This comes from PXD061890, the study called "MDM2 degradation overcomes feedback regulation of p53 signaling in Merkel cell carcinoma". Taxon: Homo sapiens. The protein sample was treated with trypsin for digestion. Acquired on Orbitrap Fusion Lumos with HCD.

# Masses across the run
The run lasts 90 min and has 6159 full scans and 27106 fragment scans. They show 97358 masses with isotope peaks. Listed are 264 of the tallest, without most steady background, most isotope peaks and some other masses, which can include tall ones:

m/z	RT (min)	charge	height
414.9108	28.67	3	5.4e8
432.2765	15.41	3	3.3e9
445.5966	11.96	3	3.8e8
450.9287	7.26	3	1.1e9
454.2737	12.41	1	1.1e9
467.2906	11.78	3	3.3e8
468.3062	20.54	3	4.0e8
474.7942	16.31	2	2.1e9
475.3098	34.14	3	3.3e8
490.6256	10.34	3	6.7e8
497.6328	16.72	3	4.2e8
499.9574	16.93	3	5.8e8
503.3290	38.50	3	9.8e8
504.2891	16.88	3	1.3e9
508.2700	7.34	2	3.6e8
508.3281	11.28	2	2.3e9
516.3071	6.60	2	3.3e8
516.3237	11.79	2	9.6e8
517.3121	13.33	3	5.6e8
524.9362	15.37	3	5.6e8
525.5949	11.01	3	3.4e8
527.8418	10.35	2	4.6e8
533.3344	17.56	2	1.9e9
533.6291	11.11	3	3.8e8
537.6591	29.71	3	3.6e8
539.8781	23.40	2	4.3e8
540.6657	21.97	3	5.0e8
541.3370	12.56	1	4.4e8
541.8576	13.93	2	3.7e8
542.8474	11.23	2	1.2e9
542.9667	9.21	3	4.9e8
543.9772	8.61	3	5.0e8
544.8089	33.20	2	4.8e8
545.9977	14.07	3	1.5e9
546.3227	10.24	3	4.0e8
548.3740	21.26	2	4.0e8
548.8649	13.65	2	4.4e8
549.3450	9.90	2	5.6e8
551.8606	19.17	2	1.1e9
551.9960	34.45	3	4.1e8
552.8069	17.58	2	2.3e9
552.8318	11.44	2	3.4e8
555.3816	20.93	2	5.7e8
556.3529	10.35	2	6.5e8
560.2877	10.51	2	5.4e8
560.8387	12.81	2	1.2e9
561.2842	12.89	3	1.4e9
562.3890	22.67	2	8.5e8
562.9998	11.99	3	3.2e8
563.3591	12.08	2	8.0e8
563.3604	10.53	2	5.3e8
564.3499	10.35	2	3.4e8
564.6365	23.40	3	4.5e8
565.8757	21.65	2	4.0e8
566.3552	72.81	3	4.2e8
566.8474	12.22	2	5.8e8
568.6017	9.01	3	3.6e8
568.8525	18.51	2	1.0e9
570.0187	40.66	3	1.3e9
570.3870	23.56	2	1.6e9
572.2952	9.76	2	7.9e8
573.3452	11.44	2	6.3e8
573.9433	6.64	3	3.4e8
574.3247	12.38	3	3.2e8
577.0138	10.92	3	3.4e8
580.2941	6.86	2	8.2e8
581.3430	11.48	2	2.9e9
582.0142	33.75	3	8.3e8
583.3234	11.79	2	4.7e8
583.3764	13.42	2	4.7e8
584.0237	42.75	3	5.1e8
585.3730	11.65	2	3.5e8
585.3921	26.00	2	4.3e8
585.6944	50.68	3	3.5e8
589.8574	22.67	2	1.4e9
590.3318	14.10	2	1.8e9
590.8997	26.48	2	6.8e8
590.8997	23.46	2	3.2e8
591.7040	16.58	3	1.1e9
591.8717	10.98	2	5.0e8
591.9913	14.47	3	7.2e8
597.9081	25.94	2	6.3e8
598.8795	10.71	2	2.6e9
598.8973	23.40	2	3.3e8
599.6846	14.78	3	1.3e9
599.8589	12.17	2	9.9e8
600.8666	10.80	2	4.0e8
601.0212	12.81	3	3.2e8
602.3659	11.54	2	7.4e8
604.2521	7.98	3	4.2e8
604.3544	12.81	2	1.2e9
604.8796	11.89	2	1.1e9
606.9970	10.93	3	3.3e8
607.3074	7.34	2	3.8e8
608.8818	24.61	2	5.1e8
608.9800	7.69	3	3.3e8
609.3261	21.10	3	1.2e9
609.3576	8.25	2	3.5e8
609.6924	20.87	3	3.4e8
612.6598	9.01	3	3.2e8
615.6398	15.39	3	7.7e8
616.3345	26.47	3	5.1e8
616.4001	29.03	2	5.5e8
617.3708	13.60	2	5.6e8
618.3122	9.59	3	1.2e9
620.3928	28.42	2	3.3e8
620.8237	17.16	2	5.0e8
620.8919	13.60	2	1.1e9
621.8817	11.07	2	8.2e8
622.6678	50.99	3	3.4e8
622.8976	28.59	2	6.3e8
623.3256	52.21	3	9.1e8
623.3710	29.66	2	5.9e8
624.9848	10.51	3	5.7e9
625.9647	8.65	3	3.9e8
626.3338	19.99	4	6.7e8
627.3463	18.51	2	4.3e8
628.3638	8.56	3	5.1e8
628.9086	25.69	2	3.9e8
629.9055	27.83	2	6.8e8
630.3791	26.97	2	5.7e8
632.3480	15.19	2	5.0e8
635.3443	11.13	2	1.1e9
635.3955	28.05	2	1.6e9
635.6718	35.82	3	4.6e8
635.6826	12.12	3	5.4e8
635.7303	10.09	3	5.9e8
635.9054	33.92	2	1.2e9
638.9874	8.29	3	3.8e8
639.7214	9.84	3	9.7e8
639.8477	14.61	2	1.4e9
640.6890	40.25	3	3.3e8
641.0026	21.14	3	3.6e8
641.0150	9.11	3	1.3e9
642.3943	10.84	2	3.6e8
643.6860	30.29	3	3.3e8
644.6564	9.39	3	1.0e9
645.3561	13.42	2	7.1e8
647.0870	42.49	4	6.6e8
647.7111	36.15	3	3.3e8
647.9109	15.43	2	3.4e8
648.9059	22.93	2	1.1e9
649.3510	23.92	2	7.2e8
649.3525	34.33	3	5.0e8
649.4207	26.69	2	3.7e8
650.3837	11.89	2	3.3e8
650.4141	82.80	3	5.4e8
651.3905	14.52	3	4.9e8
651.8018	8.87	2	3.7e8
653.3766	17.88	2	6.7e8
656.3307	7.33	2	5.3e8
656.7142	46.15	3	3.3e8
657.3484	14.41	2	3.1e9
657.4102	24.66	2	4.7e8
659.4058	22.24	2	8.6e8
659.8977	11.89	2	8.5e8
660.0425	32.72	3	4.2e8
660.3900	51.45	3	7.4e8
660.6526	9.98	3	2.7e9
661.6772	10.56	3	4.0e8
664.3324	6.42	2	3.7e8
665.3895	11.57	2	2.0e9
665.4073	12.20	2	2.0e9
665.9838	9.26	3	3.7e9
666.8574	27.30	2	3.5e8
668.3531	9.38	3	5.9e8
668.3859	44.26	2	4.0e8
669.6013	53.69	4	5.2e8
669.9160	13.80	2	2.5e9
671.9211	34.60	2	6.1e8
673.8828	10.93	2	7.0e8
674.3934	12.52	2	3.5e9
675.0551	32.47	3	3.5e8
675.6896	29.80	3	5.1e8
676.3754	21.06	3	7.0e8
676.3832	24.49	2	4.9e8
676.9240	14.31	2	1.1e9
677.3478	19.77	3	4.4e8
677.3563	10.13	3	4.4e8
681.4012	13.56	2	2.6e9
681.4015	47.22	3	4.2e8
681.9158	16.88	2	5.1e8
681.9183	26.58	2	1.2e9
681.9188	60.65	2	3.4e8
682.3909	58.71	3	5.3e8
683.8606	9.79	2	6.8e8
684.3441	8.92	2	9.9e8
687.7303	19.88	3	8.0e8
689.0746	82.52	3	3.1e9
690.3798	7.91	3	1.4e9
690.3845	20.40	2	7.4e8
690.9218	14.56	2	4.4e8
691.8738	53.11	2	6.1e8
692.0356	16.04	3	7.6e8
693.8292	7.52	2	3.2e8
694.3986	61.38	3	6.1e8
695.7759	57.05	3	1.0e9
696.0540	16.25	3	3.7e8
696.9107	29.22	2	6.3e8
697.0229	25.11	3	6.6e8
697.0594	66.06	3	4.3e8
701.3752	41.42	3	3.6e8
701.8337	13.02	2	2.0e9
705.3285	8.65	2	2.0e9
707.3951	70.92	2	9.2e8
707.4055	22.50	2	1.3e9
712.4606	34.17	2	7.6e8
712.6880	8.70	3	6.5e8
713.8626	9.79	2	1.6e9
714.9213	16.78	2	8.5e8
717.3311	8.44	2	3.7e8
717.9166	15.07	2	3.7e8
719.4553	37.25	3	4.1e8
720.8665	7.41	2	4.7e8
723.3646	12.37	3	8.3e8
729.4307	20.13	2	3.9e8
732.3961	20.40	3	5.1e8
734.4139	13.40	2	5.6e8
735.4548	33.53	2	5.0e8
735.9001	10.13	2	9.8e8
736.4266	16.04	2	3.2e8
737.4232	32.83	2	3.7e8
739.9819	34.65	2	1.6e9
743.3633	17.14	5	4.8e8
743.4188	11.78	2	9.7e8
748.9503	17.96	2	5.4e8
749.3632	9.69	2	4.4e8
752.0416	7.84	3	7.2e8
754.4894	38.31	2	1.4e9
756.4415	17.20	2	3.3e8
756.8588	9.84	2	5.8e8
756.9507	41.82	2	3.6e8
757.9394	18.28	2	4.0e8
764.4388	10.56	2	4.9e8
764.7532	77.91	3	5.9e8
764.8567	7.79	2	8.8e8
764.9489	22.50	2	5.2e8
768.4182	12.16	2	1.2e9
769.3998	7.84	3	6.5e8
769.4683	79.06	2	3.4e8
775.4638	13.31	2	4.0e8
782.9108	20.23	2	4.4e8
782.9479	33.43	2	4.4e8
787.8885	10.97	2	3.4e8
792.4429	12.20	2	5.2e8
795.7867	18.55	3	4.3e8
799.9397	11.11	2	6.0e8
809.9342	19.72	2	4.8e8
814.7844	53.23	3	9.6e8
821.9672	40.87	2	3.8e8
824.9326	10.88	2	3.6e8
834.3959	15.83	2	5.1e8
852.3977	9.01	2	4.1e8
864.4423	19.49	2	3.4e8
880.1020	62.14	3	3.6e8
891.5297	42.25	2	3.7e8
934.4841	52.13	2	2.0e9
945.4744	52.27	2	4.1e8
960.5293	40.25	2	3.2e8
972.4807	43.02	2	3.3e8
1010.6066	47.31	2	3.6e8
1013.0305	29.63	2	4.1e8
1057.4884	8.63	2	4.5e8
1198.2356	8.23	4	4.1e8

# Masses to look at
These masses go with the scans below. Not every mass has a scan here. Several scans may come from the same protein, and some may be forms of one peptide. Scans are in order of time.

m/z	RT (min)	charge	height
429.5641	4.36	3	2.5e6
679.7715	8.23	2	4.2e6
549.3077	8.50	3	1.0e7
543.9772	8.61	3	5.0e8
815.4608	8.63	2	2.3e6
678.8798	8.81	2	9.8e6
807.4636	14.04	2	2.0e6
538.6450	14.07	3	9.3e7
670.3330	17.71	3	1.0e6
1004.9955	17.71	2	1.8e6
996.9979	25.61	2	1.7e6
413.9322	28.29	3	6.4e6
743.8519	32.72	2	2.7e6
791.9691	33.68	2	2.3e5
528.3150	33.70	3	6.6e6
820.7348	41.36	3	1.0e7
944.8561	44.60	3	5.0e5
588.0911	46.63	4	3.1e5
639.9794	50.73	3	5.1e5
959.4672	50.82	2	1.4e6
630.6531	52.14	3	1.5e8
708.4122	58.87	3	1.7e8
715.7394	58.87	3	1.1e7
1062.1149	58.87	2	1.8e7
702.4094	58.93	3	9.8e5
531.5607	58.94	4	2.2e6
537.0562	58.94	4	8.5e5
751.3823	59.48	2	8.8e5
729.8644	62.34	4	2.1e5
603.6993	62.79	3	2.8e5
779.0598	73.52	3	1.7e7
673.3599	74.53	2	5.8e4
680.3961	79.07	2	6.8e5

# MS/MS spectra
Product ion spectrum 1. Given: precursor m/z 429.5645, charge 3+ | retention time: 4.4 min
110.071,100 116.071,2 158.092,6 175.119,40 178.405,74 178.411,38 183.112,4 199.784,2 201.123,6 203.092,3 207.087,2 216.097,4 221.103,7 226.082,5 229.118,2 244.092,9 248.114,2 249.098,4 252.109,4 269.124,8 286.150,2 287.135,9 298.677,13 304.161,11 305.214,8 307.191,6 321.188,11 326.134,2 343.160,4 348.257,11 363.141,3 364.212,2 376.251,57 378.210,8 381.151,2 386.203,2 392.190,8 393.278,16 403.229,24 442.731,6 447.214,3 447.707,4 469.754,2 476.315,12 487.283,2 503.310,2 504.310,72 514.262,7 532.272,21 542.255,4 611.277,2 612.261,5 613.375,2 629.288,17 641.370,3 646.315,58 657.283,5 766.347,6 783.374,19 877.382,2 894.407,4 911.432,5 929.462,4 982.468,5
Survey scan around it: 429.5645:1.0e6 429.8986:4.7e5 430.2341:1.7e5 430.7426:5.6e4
Ions assigned:
110.071  H immonium
158.092  y1-NH3+
175.119  y1+
201.123  int EV-CO
216.097  int NE-CO
226.082  int NE-H2O
229.118  int EV
244.092  int NE
252.109  int HN
286.150  y2-H2O+
287.135  y2-NH3+
304.161  y2+
305.214  whole tag
321.188  b3++
343.160  int NEV
348.257  a1+
363.141  int HNE-H2O
376.251  b1+
378.210  b4++
381.151  int HNE
386.203  y3-NH3+
392.190  y6++
403.229  y3+
442.731  b5++
447.214  y7-H2O++
447.707  y7-NH3++
476.315  a2+
487.283  b2-NH3+
504.310  b2+
514.262  y4-H2O+
532.272  y4+
613.375  a3+
629.288  y5-NH3+
641.370  b3+
646.315  y5+
766.347  y6-NH3+
783.374  y6+
894.407  y7-NH3+
911.432  y7+
ID: (+304.21)-AQHNEVER (near certain, 99%)

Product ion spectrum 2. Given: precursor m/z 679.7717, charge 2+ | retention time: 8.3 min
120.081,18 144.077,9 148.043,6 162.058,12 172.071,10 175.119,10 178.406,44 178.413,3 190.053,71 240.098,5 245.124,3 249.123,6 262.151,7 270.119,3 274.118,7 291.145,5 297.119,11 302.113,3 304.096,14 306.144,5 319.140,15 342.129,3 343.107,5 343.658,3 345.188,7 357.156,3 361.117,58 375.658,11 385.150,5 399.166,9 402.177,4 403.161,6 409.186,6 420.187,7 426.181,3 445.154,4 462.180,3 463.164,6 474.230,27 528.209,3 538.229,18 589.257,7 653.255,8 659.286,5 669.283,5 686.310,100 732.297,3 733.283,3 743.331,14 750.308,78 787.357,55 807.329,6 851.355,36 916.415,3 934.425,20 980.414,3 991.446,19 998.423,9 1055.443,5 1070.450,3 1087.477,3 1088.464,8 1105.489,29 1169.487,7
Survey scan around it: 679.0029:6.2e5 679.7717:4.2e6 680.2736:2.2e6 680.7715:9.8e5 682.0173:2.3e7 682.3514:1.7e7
Ions assigned:
120.081  F immonium
144.077  int NG-CO
162.058  a1+
172.071  int NG
175.119  y1+
190.053  b1+
240.098  b2-CH4SO+
245.124  y2-NH3+
249.123  int FT
262.151  y2+
297.119  b3-CH4SO+
304.096  b2+
306.144  int GFT
319.140  int NGF
342.129  int PDE
343.107  b3-H2O+
343.658  y6-CH4SO++
345.188  y3-CH4SO+
361.117  b3+
375.658  y6++
409.186  y3+
420.187  int NGFT
426.181  y7++
474.230  y4-CH4SO+
538.229  y4+
589.257  y5-CH4SO+
653.255  y5+
686.310  y6-CH4SO+
732.297  y6-H2O+
733.283  y6-NH3+
750.308  y6+
787.357  y7-CH4SO+
851.355  y7+
934.425  y8-CH4SO+
980.414  y8-H2O+
991.446  y9-CH4SO+
998.423  y8+
1055.443  y9+
1105.489  y10-CH4SO+
1169.487  y10+
ID: (+42.01)-M(+15.99)NGFTPDEM(+15.99)SR (near certain, 99%)

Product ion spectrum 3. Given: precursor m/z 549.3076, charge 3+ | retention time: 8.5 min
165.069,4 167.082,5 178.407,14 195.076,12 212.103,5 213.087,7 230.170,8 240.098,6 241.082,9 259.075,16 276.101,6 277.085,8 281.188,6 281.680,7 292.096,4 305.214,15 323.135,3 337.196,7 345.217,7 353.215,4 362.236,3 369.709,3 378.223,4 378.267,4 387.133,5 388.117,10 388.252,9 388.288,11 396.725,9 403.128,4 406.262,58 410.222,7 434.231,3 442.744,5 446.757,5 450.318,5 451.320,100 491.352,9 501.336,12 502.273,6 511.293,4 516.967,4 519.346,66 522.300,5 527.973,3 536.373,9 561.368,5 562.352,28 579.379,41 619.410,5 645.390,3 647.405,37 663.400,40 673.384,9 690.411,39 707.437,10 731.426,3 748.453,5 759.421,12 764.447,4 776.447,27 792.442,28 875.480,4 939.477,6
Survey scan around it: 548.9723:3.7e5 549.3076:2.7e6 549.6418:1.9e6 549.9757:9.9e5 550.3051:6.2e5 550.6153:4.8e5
Ions assigned:
281.680  y2-NH3++
292.096  int M(+31.99)Q
305.214  whole tag
378.267  a1+
406.262  b1+
451.320  y1+
491.352  a2+
501.336  b2-H2O+
519.346  b2+
561.368  y2-H2O+
562.352  y2-NH3+
579.379  y2+
619.410  a3+
647.405  b3+
690.411  y3-NH3+
707.437  y3+
748.453  a4+
759.421  b4-NH3+
776.447  b4+
939.477  b5+
ID: (+304.21)-TIQEM(+31.99)QQK(+304.21) (very likely, 90%)

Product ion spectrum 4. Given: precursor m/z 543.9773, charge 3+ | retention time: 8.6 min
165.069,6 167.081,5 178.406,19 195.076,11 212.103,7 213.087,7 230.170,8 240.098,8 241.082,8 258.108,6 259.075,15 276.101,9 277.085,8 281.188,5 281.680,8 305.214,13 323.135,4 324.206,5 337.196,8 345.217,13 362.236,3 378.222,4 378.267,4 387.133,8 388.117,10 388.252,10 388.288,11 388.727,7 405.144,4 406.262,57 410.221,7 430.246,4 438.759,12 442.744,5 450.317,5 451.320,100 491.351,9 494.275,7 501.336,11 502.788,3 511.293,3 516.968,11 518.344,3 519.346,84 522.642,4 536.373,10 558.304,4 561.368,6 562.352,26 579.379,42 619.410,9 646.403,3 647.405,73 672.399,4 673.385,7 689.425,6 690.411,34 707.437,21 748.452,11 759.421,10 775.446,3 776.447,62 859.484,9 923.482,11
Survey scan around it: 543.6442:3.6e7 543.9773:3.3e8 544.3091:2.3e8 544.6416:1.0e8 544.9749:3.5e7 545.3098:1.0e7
Relative to scan 3, this peptide measures about 15.99 Da lighter. The peaks in common include scan 3's b1+, b2+, b3+, b4+, y1+, y2+ and y3+. Shifted by that mass: scan 3's b5+ to 923.482.
Ions assigned:
240.098  int QE-H2O
258.108  int QE
259.075  int EM(+15.99)-H2O
276.101  int M(+15.99)Q
277.085  int EM(+15.99)
281.680  y2-NH3++
305.214  whole tag
378.267  a1+
387.133  int QEM(+15.99)-H2O
405.144  int QEM(+15.99)
406.262  b1+
451.320  y1+
491.351  a2+
501.336  b2-H2O+
519.346  b2+
522.642  parent-CH4SO+++
561.368  y2-H2O+
562.352  y2-NH3+
579.379  y2+
619.410  a3+
647.405  b3+
689.425  y3-H2O+
690.411  y3-NH3+
707.437  y3+
748.452  a4+
759.421  b4-NH3+
776.447  b4+
859.484  b5-CH4SO+
923.482  b5+
ID: (+304.21)-TIQEM(+15.99)QQK(+304.21) (near certain, 99%)

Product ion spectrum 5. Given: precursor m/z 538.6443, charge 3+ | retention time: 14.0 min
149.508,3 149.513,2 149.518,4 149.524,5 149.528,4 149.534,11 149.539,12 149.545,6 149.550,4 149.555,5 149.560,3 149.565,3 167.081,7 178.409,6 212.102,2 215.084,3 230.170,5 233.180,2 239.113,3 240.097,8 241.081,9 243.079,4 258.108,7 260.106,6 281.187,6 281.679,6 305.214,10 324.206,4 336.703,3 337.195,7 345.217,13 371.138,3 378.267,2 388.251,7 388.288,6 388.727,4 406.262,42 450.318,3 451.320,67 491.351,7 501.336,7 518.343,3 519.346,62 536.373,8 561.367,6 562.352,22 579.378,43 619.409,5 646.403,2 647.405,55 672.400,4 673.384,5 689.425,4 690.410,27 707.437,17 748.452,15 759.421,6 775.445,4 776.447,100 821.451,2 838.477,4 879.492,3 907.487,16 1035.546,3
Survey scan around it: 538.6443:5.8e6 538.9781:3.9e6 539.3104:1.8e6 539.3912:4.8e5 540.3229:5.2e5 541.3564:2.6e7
Compared with scan 4, this peptide measures about 16.00 Da lighter. The peaks in common include scan 4's b1+, b2+, b3+, b4+, y1+, y2+ and y3+. Moved by the same mass: scan 4's b5+ to 907.487.
Ions assigned:
240.097  int QE-H2O
258.108  int QE
260.106  int MQ
281.679  y2-NH3++
305.214  whole tag
378.267  a1+
406.262  b1+
451.320  y1+
491.351  a2+
501.336  b2-H2O+
519.346  b2+
561.367  y2-H2O+
562.352  y2-NH3+
579.378  y2+
619.409  a3+
647.405  b3+
689.425  y3-H2O+
690.410  y3-NH3+
707.437  y3+
748.452  a4+
759.421  b4-NH3+
776.447  b4+
821.451  y4-NH3+
838.477  y4+
879.492  a5+
907.487  b5+
1035.546  b6+
ID: (+304.21)-TIQEMQQK(+304.21) (near certain, 99%)

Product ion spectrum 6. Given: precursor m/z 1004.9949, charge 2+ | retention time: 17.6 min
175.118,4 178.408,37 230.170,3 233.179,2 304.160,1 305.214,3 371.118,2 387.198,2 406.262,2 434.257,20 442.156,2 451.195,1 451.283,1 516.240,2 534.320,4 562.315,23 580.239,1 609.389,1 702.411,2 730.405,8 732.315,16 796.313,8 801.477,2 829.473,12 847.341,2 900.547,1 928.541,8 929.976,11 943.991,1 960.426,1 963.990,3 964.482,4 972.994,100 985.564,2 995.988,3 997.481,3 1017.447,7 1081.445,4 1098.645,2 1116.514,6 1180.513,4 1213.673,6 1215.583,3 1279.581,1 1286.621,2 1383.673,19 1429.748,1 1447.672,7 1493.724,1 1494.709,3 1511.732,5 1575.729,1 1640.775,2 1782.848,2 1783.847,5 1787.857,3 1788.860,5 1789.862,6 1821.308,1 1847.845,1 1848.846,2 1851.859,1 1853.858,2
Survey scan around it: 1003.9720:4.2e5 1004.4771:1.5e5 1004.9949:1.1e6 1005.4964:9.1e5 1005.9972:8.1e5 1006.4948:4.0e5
Ions assigned:
175.118  y1+
304.160  y2+
305.214  whole tag
387.198  y3-CH4SO+
406.262  a1+
434.257  b1+
451.195  y3+
516.240  y4-CH4SO+
534.320  a2+
562.315  b2+
580.239  y4+
702.411  a4+
730.405  b4+
732.315  y6-CH4SO+
796.313  y6+
801.477  a5+
829.473  b5+
847.341  y7-CH4SO+
900.547  a6+
928.541  b6+
960.426  y8-CH4SO+
972.994  parent-CH4SO++
985.564  b7+
995.988  parent-H2O++
1017.447  y9-CH4SO+
1081.445  y9+
1098.645  b8+
1116.514  y10-CH4SO+
1180.513  y10+
1213.673  b9+
1215.583  y11-CH4SO+
1279.581  y11+
1286.621  y12-CH4SO+
1383.673  y13-CH4SO+
1429.748  b11+
1447.672  y13+
1511.732  y14-CH4SO+
1575.729  y14+
ID: (+304.21)-EQPAVVGLDSEEM(+15.99)ER (near certain, 99%)

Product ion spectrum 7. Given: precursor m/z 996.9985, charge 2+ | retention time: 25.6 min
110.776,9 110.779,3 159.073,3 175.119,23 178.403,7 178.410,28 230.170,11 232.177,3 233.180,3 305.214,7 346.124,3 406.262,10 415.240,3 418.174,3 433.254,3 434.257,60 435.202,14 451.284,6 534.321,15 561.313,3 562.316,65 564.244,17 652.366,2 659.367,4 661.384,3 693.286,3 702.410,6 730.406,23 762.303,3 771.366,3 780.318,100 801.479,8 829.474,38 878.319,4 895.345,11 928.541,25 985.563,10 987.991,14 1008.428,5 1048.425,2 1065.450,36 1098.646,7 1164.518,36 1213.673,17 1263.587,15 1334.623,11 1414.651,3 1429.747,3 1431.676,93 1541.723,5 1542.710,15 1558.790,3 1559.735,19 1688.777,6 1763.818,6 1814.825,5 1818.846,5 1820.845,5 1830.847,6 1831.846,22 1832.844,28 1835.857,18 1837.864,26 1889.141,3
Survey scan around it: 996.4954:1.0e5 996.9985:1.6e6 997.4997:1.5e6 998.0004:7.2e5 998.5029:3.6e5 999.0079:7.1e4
Compared with scan 6, the neutral mass is about 15.99 Da lighter. Recurring here: scan 6's b4+, b5+, b6+, b7+, b8+, b9+, b11+ and y1+. Shifted by that mass: scan 6's y3+ to 435.202, y4+ to 564.244, y6+ to 780.318, y9+ to 1065.450, y10+ to 1164.518.
Ions assigned:
175.119  y1+
305.214  whole tag
346.124  int SEE
406.262  a1+
418.174  y3-NH3+
434.257  b1+
435.202  y3+
534.321  a2+
562.316  b2+
564.244  y4+
659.367  b3+
693.286  y5+
702.410  a4+
730.406  b4+
762.303  y6-H2O+
771.366  y14-H2O++
780.318  y6+
801.479  a5+
829.474  b5+
878.319  y7-NH3+
895.345  y7+
928.541  b6+
985.563  b7+
987.991  parent-H2O++
1008.428  y8+
1048.425  y9-NH3+
1065.450  y9+
1098.646  b8+
1164.518  y10+
1213.673  b9+
1263.587  y11+
1334.623  y12+
1414.651  y13-NH3+
1429.747  b11+
1431.676  y13+
1541.723  y14-H2O+
1542.710  y14-NH3+
1558.790  b12+
1559.735  y14+
ID: (+304.21)-EQPAVVGLDSEEMER (near certain, 99%)

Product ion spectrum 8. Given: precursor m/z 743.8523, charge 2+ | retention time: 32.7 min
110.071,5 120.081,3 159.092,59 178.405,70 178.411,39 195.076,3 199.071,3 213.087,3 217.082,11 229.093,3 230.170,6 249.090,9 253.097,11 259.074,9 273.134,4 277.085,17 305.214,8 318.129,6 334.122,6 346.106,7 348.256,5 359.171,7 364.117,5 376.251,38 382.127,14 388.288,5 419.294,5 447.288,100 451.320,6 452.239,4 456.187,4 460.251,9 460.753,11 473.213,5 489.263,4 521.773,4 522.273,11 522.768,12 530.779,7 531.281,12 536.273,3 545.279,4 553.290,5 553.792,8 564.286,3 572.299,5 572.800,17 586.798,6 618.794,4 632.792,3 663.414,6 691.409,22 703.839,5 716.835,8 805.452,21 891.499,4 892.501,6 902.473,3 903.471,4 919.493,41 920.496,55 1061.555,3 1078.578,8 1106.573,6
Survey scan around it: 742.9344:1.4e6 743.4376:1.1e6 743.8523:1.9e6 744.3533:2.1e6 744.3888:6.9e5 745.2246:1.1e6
Ions assigned:
120.081  F immonium
159.092  W immonium
217.082  y2-H2O+
229.093  int NN
249.090  int M(+15.99)E-CO
259.074  int M(+15.99)E-H2O
277.085  int M(+15.99)E
305.214  whole tag
318.129  y3-CH4SO+
334.122  int WM(+15.99)
348.256  a1+
359.171  int PFN
364.117  y3-H2O+
376.251  b1+
382.127  y3+
419.294  a2+
447.288  b2+
473.213  int PFNN
663.414  a4+
691.409  b4+
805.452  b5+
891.499  a6+
902.473  b6-NH3+
919.493  b6+
ID: (+304.21)-AAPFNNWM(+15.99)ES (near certain, 99%)

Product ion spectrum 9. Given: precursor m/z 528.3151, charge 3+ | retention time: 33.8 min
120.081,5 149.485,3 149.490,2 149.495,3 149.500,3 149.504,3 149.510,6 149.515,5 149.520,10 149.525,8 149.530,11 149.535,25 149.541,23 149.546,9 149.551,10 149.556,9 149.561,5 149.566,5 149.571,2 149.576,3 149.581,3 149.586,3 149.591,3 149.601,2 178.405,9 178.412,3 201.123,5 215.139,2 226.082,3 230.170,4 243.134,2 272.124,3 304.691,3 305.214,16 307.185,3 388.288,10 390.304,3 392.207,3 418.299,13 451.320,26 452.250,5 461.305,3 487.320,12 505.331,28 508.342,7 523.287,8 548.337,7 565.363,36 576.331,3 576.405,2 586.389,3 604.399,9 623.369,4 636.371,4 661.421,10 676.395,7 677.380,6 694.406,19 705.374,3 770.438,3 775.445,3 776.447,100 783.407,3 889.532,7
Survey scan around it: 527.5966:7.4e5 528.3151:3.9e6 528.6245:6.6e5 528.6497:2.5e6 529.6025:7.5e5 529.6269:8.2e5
Ions assigned:
215.139  int IE-CO
243.134  int IE
272.124  int VGD
305.214  whole tag
390.304  a1+
418.299  b1+
451.320  y1+
487.320  b2-H2O+
505.331  b2+
548.337  y2-NH3+
565.363  y2+
576.405  a3+
586.389  b3-H2O+
604.399  b3+
661.421  b4+
676.395  y3-H2O+
677.380  y3-NH3+
694.406  y3+
776.447  b5+
889.532  b6+
ID: (+304.21)-LSVGDIENK(+304.21) (near certain, 99%)

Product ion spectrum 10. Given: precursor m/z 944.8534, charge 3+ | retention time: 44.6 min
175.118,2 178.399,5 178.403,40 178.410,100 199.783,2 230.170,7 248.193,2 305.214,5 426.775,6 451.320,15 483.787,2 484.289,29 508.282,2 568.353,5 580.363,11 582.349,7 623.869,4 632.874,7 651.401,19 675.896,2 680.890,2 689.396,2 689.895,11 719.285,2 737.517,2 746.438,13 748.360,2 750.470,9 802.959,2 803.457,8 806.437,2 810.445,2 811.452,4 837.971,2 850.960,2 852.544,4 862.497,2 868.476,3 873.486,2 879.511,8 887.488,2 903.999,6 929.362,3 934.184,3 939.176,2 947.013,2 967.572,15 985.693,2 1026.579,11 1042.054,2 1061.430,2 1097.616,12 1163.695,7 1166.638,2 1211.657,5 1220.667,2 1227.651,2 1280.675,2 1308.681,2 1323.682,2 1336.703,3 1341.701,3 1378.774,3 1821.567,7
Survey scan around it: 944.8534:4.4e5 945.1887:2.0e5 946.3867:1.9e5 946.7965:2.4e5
Ions assigned: none
ID: no peptide assigned

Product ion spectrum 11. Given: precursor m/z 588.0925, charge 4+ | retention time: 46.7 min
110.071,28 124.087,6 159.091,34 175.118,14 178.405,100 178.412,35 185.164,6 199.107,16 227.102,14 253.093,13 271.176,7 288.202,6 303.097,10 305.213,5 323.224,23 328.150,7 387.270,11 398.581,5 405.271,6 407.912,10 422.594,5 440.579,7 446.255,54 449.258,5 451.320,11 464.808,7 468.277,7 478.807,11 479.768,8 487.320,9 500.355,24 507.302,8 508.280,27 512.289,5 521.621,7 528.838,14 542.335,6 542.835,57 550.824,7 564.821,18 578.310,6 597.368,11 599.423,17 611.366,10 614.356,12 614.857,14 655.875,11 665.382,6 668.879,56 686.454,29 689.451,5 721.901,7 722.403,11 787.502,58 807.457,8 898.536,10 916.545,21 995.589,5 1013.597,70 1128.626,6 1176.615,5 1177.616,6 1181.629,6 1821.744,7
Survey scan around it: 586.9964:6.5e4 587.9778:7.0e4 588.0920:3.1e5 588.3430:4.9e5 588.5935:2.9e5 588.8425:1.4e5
Ions assigned: none
ID: no confident match

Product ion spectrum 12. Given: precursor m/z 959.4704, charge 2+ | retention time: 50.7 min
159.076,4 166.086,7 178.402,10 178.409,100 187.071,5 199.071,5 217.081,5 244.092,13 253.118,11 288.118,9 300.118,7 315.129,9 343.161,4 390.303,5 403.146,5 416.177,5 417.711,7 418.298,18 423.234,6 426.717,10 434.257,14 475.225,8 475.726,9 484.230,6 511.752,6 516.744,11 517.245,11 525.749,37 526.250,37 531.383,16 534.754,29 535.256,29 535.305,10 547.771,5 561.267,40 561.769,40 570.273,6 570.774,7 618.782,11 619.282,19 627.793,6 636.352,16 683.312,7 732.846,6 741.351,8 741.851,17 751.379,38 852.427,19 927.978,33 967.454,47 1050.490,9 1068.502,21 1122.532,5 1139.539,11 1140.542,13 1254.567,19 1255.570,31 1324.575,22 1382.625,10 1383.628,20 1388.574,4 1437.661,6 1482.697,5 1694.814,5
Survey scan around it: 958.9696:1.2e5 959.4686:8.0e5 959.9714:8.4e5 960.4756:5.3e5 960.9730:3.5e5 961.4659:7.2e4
Ions assigned:
166.086  y1+
253.118  y2+
288.118  int DTA
315.129  int ADQ
343.161  int DQV
403.146  int DTAD
416.177  int TADQ
434.257  b1+
535.305  b2+
636.352  b3+
751.379  b4+
852.427  b5+
967.454  b6+
1050.490  b7-H2O+
1068.502  b7+
1139.539  b8+
1140.542  b8+ iso1
1254.567  b9+
1382.625  b10+
1383.628  y13+
ID: (+304.21)-ETTDTDTADQVIASF (near certain, 99%)

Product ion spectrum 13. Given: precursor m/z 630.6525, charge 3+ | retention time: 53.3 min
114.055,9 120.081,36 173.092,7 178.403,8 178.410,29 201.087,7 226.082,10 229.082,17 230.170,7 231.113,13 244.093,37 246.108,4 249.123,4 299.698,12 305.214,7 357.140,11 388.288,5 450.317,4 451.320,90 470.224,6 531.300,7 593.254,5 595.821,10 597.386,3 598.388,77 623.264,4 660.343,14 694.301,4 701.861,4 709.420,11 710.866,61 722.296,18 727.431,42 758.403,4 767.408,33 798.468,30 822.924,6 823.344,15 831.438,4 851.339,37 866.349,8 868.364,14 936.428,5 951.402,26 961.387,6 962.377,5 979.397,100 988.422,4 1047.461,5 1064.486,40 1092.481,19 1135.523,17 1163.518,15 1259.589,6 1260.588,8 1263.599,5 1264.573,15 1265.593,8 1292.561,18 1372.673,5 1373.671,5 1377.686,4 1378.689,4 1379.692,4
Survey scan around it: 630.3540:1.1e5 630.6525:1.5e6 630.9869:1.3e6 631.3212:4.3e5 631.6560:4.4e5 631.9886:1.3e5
Ions assigned: none
ID: no peptide assigned

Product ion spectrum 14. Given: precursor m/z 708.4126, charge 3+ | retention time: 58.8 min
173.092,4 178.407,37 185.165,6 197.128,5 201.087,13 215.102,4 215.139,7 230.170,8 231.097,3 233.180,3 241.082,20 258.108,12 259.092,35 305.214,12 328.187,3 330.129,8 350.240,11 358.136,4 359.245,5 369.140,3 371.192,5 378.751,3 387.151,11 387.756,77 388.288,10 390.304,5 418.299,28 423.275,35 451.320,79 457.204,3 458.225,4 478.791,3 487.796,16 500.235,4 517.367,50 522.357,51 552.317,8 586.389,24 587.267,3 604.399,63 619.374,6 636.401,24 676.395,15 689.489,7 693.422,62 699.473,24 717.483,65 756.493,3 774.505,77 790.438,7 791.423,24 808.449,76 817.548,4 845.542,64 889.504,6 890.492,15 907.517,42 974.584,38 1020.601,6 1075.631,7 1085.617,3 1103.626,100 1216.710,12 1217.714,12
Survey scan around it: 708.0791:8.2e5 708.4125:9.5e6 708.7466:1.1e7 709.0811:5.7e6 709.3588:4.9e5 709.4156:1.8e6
Ions assigned:
173.092  int AE-CO
201.087  int AE
215.102  int VD
231.097  int EE-CO
241.082  int EE-H2O
258.108  int GAE
259.092  int EE
305.214  whole tag
328.187  int IVD
330.129  int AEE
358.136  int DGNA
371.192  int IGAE
387.151  int GAEE
390.304  a1+
418.299  b1+
451.320  y1+
517.367  b2+
522.357  y2+
586.389  b3-H2O+
604.399  b3+
619.374  y3-NH3+
636.401  y3+
676.395  y4-NH3+
689.489  a4+
693.422  y4+
699.473  b4-H2O+
717.483  b4+
756.493  b5-H2O+
774.505  b5+
790.438  y5-H2O+
791.423  y5-NH3+
808.449  y5+
817.548  a6+
845.542  b6+
889.504  y6-H2O+
890.492  y6-NH3+
907.517  y6+
974.584  b7+
1020.601  y7+
1075.631  a8+
1085.617  b8-H2O+
1103.626  b8+
1216.710  b9+
1217.714  b9+ iso1
ID: (+304.21)-LVSIGAEEIVDGNAK(+304.21) (near certain, 99%)

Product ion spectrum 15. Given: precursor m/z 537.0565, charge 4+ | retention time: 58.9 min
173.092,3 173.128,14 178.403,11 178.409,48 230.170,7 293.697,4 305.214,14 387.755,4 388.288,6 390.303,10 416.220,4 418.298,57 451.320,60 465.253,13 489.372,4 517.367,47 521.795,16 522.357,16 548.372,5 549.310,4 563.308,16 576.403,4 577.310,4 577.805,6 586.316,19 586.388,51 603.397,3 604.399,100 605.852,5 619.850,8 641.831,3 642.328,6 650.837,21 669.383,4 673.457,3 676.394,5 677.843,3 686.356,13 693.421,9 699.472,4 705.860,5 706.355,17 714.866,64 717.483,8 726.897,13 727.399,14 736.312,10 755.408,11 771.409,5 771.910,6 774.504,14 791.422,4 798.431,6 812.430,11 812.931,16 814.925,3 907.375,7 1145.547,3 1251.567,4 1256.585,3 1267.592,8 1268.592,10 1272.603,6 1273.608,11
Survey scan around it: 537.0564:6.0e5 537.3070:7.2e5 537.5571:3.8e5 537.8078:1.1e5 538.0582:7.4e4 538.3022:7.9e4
Compared with scan 14, the neutral mass is about 21.98 Da heavier. Shared peaks include scan 14's b1+, b2+, b3+, b4+, b5+, y1+, y2+ and y4+.
Ions assigned:
305.214  whole tag
390.303  a1+
418.298  b1+
451.320  y1+
465.253  y6++
489.372  a2+
517.367  b2+
521.795  y7++
522.357  y2+
576.403  a3+
577.310  y8-H2O++
577.805  y8-NH3++
586.316  y8++
586.388  b3-H2O+
604.399  b3+
641.831  y9-H2O++
642.328  y9-NH3++
650.837  y9++
676.394  y4-NH3+
677.843  y10-NH3++
686.356  y10++
693.421  y4+
699.472  b4-H2O+
705.860  y11-H2O++
706.355  y11-NH3++
714.866  y11++
717.483  b4+
771.409  y12++
771.910  y12++ iso1
774.504  b5+
814.925  y13++
ID: (+304.21)-LVSIGAEEIVDGNAK(+304.21) and a sodium ion in place of a proton (+21.982 Da), position not fixed by the fragments (very likely, 90%)

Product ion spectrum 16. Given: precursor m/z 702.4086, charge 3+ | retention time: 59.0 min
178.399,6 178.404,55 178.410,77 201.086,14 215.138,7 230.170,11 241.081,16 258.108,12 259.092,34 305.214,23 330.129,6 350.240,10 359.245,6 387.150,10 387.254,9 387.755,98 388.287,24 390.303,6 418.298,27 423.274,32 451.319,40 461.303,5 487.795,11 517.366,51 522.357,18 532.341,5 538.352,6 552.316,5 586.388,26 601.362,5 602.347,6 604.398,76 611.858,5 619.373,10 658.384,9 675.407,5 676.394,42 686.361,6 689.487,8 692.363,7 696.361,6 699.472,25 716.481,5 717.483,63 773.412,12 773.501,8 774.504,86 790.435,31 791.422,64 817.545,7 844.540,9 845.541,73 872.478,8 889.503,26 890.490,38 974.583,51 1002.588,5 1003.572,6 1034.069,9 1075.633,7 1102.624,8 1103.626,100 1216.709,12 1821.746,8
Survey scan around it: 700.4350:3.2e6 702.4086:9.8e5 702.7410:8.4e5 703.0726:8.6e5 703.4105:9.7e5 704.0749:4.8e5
Against scan 14, this peptide measures about 18.01 Da lighter. Recurring here: that scan's b4+, b5+, b6+, b7+, b8+, b9+, y1+ and y2+. Shifted by that mass: scan 14's y5+ to 790.435, y6+ to 889.503, y7+ to 1002.588.
Ions assigned:
201.086  int AE
241.081  int EE-H2O
258.108  int GAE
259.092  int EE
305.214  whole tag
330.129  int AEE
387.150  int GAEE
390.303  a1+
418.298  b1+
451.319  y1+
517.366  b2+
522.357  y2+
586.388  b3-H2O+
604.398  b3+
619.373  y3-NH3+
675.407  y4-H2O+
676.394  y4-NH3+
686.361  y11-NH3++
689.487  a4+
699.472  b4-H2O+
717.483  b4+
773.412  y5-NH3+
774.504  b5+
790.435  y5+
817.545  a6+
845.541  b6+
872.478  y6-NH3+
889.503  y6+
974.583  b7+
1002.588  y7+
1075.633  a8+
1103.626  b8+
1216.709  b9+
ID: (+304.21)-LVSIGAEEIVD(-18.01)GNAK(+304.21) (very likely, 85%)

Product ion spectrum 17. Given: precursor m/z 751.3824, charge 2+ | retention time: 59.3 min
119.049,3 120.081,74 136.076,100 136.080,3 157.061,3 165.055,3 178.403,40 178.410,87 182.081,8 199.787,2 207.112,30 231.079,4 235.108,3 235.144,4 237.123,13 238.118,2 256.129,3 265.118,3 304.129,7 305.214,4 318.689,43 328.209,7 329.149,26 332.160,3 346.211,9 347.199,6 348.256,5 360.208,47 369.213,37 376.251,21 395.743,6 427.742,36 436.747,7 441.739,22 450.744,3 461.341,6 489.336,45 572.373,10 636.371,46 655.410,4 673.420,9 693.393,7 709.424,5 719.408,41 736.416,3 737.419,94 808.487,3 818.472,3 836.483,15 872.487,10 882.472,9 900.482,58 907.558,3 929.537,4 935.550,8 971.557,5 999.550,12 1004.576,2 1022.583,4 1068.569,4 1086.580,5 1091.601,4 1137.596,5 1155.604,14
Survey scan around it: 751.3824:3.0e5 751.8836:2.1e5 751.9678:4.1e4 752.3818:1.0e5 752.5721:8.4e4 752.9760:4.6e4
Ions assigned:
120.081  F immonium
136.076  Y immonium
182.081  y1+
207.112  int SF-CO
235.108  int SF
237.123  int TY-CO
265.118  int TY
305.214  whole tag
329.149  y2+
348.256  a1+
376.251  b1+
461.341  a2+
489.336  b2+
572.373  b3-CH4SO+
636.371  b3+
673.420  b4-CH4SO+
709.424  a4+
719.408  b4-H2O+
737.419  b4+
836.483  b5-CH4SO+
872.487  a5+
882.472  b5-H2O+
900.482  b5+
935.550  b6-CH4SO+
971.557  a6+
999.550  b6+
1022.583  b7-CH4SO+
1068.569  b7-H2O+
1086.580  b7+
1155.604  b8-H2O+
ID: (+304.21)-AIM(+15.99)TYVSSFY (near certain, 99%)

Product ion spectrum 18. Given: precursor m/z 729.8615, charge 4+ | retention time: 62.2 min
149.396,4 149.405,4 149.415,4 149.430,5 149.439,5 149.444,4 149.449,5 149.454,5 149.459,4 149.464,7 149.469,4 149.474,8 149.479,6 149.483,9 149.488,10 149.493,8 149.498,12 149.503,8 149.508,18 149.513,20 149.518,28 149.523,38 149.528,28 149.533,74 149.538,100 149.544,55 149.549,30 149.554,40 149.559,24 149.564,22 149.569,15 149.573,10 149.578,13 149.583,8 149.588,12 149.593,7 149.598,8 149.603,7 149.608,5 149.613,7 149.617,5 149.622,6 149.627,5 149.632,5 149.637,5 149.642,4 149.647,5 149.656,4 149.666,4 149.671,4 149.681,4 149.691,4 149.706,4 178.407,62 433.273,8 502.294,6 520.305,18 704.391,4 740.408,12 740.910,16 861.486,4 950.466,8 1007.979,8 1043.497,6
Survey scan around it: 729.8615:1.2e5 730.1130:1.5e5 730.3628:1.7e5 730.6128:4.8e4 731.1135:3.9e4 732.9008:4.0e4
Ions assigned:
433.273  b1+
502.294  b2-H2O+
520.305  b2+
704.391  b4+
740.408  y12++
740.910  y12++ iso1
861.486  y7+
ID: (+304.21)-QSPSQAN(+0.98)GC(+57.02)SDHRPIDILEMLSR (toss-up, 40%)

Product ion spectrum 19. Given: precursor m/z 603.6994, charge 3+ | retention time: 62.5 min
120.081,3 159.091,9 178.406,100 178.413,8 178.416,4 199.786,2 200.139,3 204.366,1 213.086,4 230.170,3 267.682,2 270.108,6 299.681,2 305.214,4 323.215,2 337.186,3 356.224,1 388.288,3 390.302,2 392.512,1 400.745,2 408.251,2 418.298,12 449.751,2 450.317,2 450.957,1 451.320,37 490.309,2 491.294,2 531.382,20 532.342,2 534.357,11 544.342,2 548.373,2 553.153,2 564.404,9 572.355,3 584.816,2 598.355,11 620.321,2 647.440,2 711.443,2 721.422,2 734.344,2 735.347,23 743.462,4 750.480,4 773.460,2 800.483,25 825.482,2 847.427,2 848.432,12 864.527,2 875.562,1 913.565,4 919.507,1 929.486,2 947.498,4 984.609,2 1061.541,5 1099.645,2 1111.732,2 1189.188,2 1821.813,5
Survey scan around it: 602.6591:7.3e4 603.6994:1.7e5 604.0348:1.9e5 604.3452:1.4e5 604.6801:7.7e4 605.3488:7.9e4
Ions assigned:
267.682  y2-CH4SO++
270.108  int PDG
299.681  y2++
305.214  whole tag
356.224  y3++
390.302  a1+
418.298  b1+
451.320  y1+
531.382  b2+
534.357  y2-CH4SO+
598.355  y2+
647.440  y3-CH4SO+
711.443  y3+
743.462  b4+
800.483  b5+
825.482  y4+
913.565  b6+
984.609  b7+
ID: (+304.21)-ILPDGLANIM(+15.99)K(+304.21) (near certain, 99%)

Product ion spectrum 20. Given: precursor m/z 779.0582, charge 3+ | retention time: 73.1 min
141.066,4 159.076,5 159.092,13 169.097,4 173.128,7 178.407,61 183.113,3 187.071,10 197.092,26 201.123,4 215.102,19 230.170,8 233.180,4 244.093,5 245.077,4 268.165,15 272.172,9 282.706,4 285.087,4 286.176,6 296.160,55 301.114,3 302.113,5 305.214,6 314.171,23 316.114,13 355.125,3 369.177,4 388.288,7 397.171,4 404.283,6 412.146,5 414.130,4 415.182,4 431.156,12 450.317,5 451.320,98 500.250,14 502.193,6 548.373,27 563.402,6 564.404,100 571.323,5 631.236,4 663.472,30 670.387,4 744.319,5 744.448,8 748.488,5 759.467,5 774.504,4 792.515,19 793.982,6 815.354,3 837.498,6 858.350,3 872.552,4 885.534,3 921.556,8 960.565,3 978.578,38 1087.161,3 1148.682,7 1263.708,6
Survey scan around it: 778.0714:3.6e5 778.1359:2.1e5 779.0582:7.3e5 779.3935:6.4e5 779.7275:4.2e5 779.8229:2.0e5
Ions assigned: none
ID: no reliable match

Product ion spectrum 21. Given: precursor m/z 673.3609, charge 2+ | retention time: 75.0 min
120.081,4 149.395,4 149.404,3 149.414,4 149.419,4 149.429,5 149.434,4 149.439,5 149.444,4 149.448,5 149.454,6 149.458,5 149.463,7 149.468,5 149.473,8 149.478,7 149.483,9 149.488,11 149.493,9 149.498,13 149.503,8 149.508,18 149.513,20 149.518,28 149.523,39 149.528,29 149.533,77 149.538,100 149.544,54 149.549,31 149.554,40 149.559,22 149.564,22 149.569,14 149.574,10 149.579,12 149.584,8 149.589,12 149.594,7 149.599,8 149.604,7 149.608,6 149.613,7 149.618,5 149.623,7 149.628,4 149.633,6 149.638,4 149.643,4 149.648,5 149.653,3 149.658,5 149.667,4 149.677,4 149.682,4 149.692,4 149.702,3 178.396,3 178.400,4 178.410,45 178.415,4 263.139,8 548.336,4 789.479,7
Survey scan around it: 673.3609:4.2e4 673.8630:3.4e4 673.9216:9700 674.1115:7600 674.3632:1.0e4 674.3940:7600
Ions assigned: none
ID: unknown

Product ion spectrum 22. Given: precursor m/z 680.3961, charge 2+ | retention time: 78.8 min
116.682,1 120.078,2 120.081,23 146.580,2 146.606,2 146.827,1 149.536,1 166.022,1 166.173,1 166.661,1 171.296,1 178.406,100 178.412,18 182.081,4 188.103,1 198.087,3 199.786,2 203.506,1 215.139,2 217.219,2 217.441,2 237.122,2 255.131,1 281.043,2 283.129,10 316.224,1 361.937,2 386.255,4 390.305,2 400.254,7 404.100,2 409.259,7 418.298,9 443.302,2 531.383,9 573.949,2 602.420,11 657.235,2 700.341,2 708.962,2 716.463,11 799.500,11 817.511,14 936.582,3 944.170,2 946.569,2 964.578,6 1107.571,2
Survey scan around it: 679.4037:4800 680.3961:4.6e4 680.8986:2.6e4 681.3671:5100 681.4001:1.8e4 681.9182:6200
Ions assigned:
120.081  F immonium
182.081  y1+
283.129  y2+
390.305  a1+
418.298  b1+
531.383  b2+
602.420  b3+
716.463  b4+
799.500  b5-H2O+
817.511  b5+
936.582  a6+
946.569  b6-H2O+
964.578  b6+
ID: (+304.21)-ILANTFITY (near certain, 99%)

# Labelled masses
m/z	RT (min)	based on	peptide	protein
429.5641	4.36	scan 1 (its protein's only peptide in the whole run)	(+304.21)-AQHNEVER	USF2 (or a close relative) (rests on one peptide)
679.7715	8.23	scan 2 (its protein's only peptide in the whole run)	(+42.01)-M(+15.99)NGFTPDEM(+15.99)SR	SAP30 (rests on one peptide)
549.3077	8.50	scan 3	(+304.21)-TIQEM(+31.99)QQK(+304.21)	ACTN4
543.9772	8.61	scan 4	(+304.21)-TIQEM(+15.99)QQK(+304.21)	ACTN4
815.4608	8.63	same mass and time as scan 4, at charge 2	(+304.21)-TIQEM(+15.99)QQK(+304.21)	ACTN4
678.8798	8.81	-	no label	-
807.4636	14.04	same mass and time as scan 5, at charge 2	(+304.21)-TIQEMQQK(+304.21)	ACTN4
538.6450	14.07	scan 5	(+304.21)-TIQEMQQK(+304.21)	ACTN4
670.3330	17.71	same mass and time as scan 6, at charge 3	(+304.21)-EQPAVVGLDSEEM(+15.99)ER	DCP1A
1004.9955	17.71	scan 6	(+304.21)-EQPAVVGLDSEEM(+15.99)ER	DCP1A
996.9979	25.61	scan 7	(+304.21)-EQPAVVGLDSEEMER	DCP1A
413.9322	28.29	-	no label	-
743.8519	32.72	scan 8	(+304.21)-AAPFNNWM(+15.99)ES	ACTN4
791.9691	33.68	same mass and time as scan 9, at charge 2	(+304.21)-LSVGDIENK(+304.21)	SLC20A1
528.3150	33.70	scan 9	(+304.21)-LSVGDIENK(+304.21)	SLC20A1
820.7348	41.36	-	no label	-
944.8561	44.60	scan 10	no label	-
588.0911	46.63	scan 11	no label	-
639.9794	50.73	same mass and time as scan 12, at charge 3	(+304.21)-ETTDTDTADQVIASF	ACTN4
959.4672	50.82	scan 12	(+304.21)-ETTDTDTADQVIASF	ACTN4
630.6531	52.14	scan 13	no label	-
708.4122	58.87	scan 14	(+304.21)-LVSIGAEEIVDGNAK(+304.21)	ACTN4
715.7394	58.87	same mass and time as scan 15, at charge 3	(+304.21)-LVSIGAEEIVDGNAK(+304.21) plus a sodium ion in place of a proton (+21.982 Da), site not determined	ACTN4
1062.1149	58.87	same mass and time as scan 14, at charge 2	(+304.21)-LVSIGAEEIVDGNAK(+304.21)	ACTN4
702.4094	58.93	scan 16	(+304.21)-LVSIGAEEIVD(-18.01)GNAK(+304.21)	ACTN4
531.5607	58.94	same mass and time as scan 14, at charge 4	(+304.21)-LVSIGAEEIVDGNAK(+304.21)	ACTN4
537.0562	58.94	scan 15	(+304.21)-LVSIGAEEIVDGNAK(+304.21), carrying a sodium ion in place of a proton (+21.982 Da) at an undetermined site	ACTN4
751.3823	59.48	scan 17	(+304.21)-AIM(+15.99)TYVSSFY	ACTN4 (or a close relative)
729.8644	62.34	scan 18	(+304.21)-QSPSQAN(+0.98)GC(+57.02)SDHRPIDILEMLSR (only a guess)	DCP1A, if the peptide is right
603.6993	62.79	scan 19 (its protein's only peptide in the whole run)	(+304.21)-ILPDGLANIM(+15.99)K(+304.21)	KDM6B (rests on one peptide)
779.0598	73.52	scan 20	no label	-
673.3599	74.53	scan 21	no label	-
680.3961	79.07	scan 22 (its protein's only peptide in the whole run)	(+304.21)-ILANTFITY	NFXL1 (rests on one peptide)

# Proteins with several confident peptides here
- Scans 3, 4, 5, 8, 12, 14, 15, 16 and 17: 5 peptides of Alpha-actinin-4 (ACTN4, O43707). These scans cover residues 126-140, 256-265, 324-331, 537-546 and 838-852 of its 911 residues. 1 of the peptides could also come from a close relative.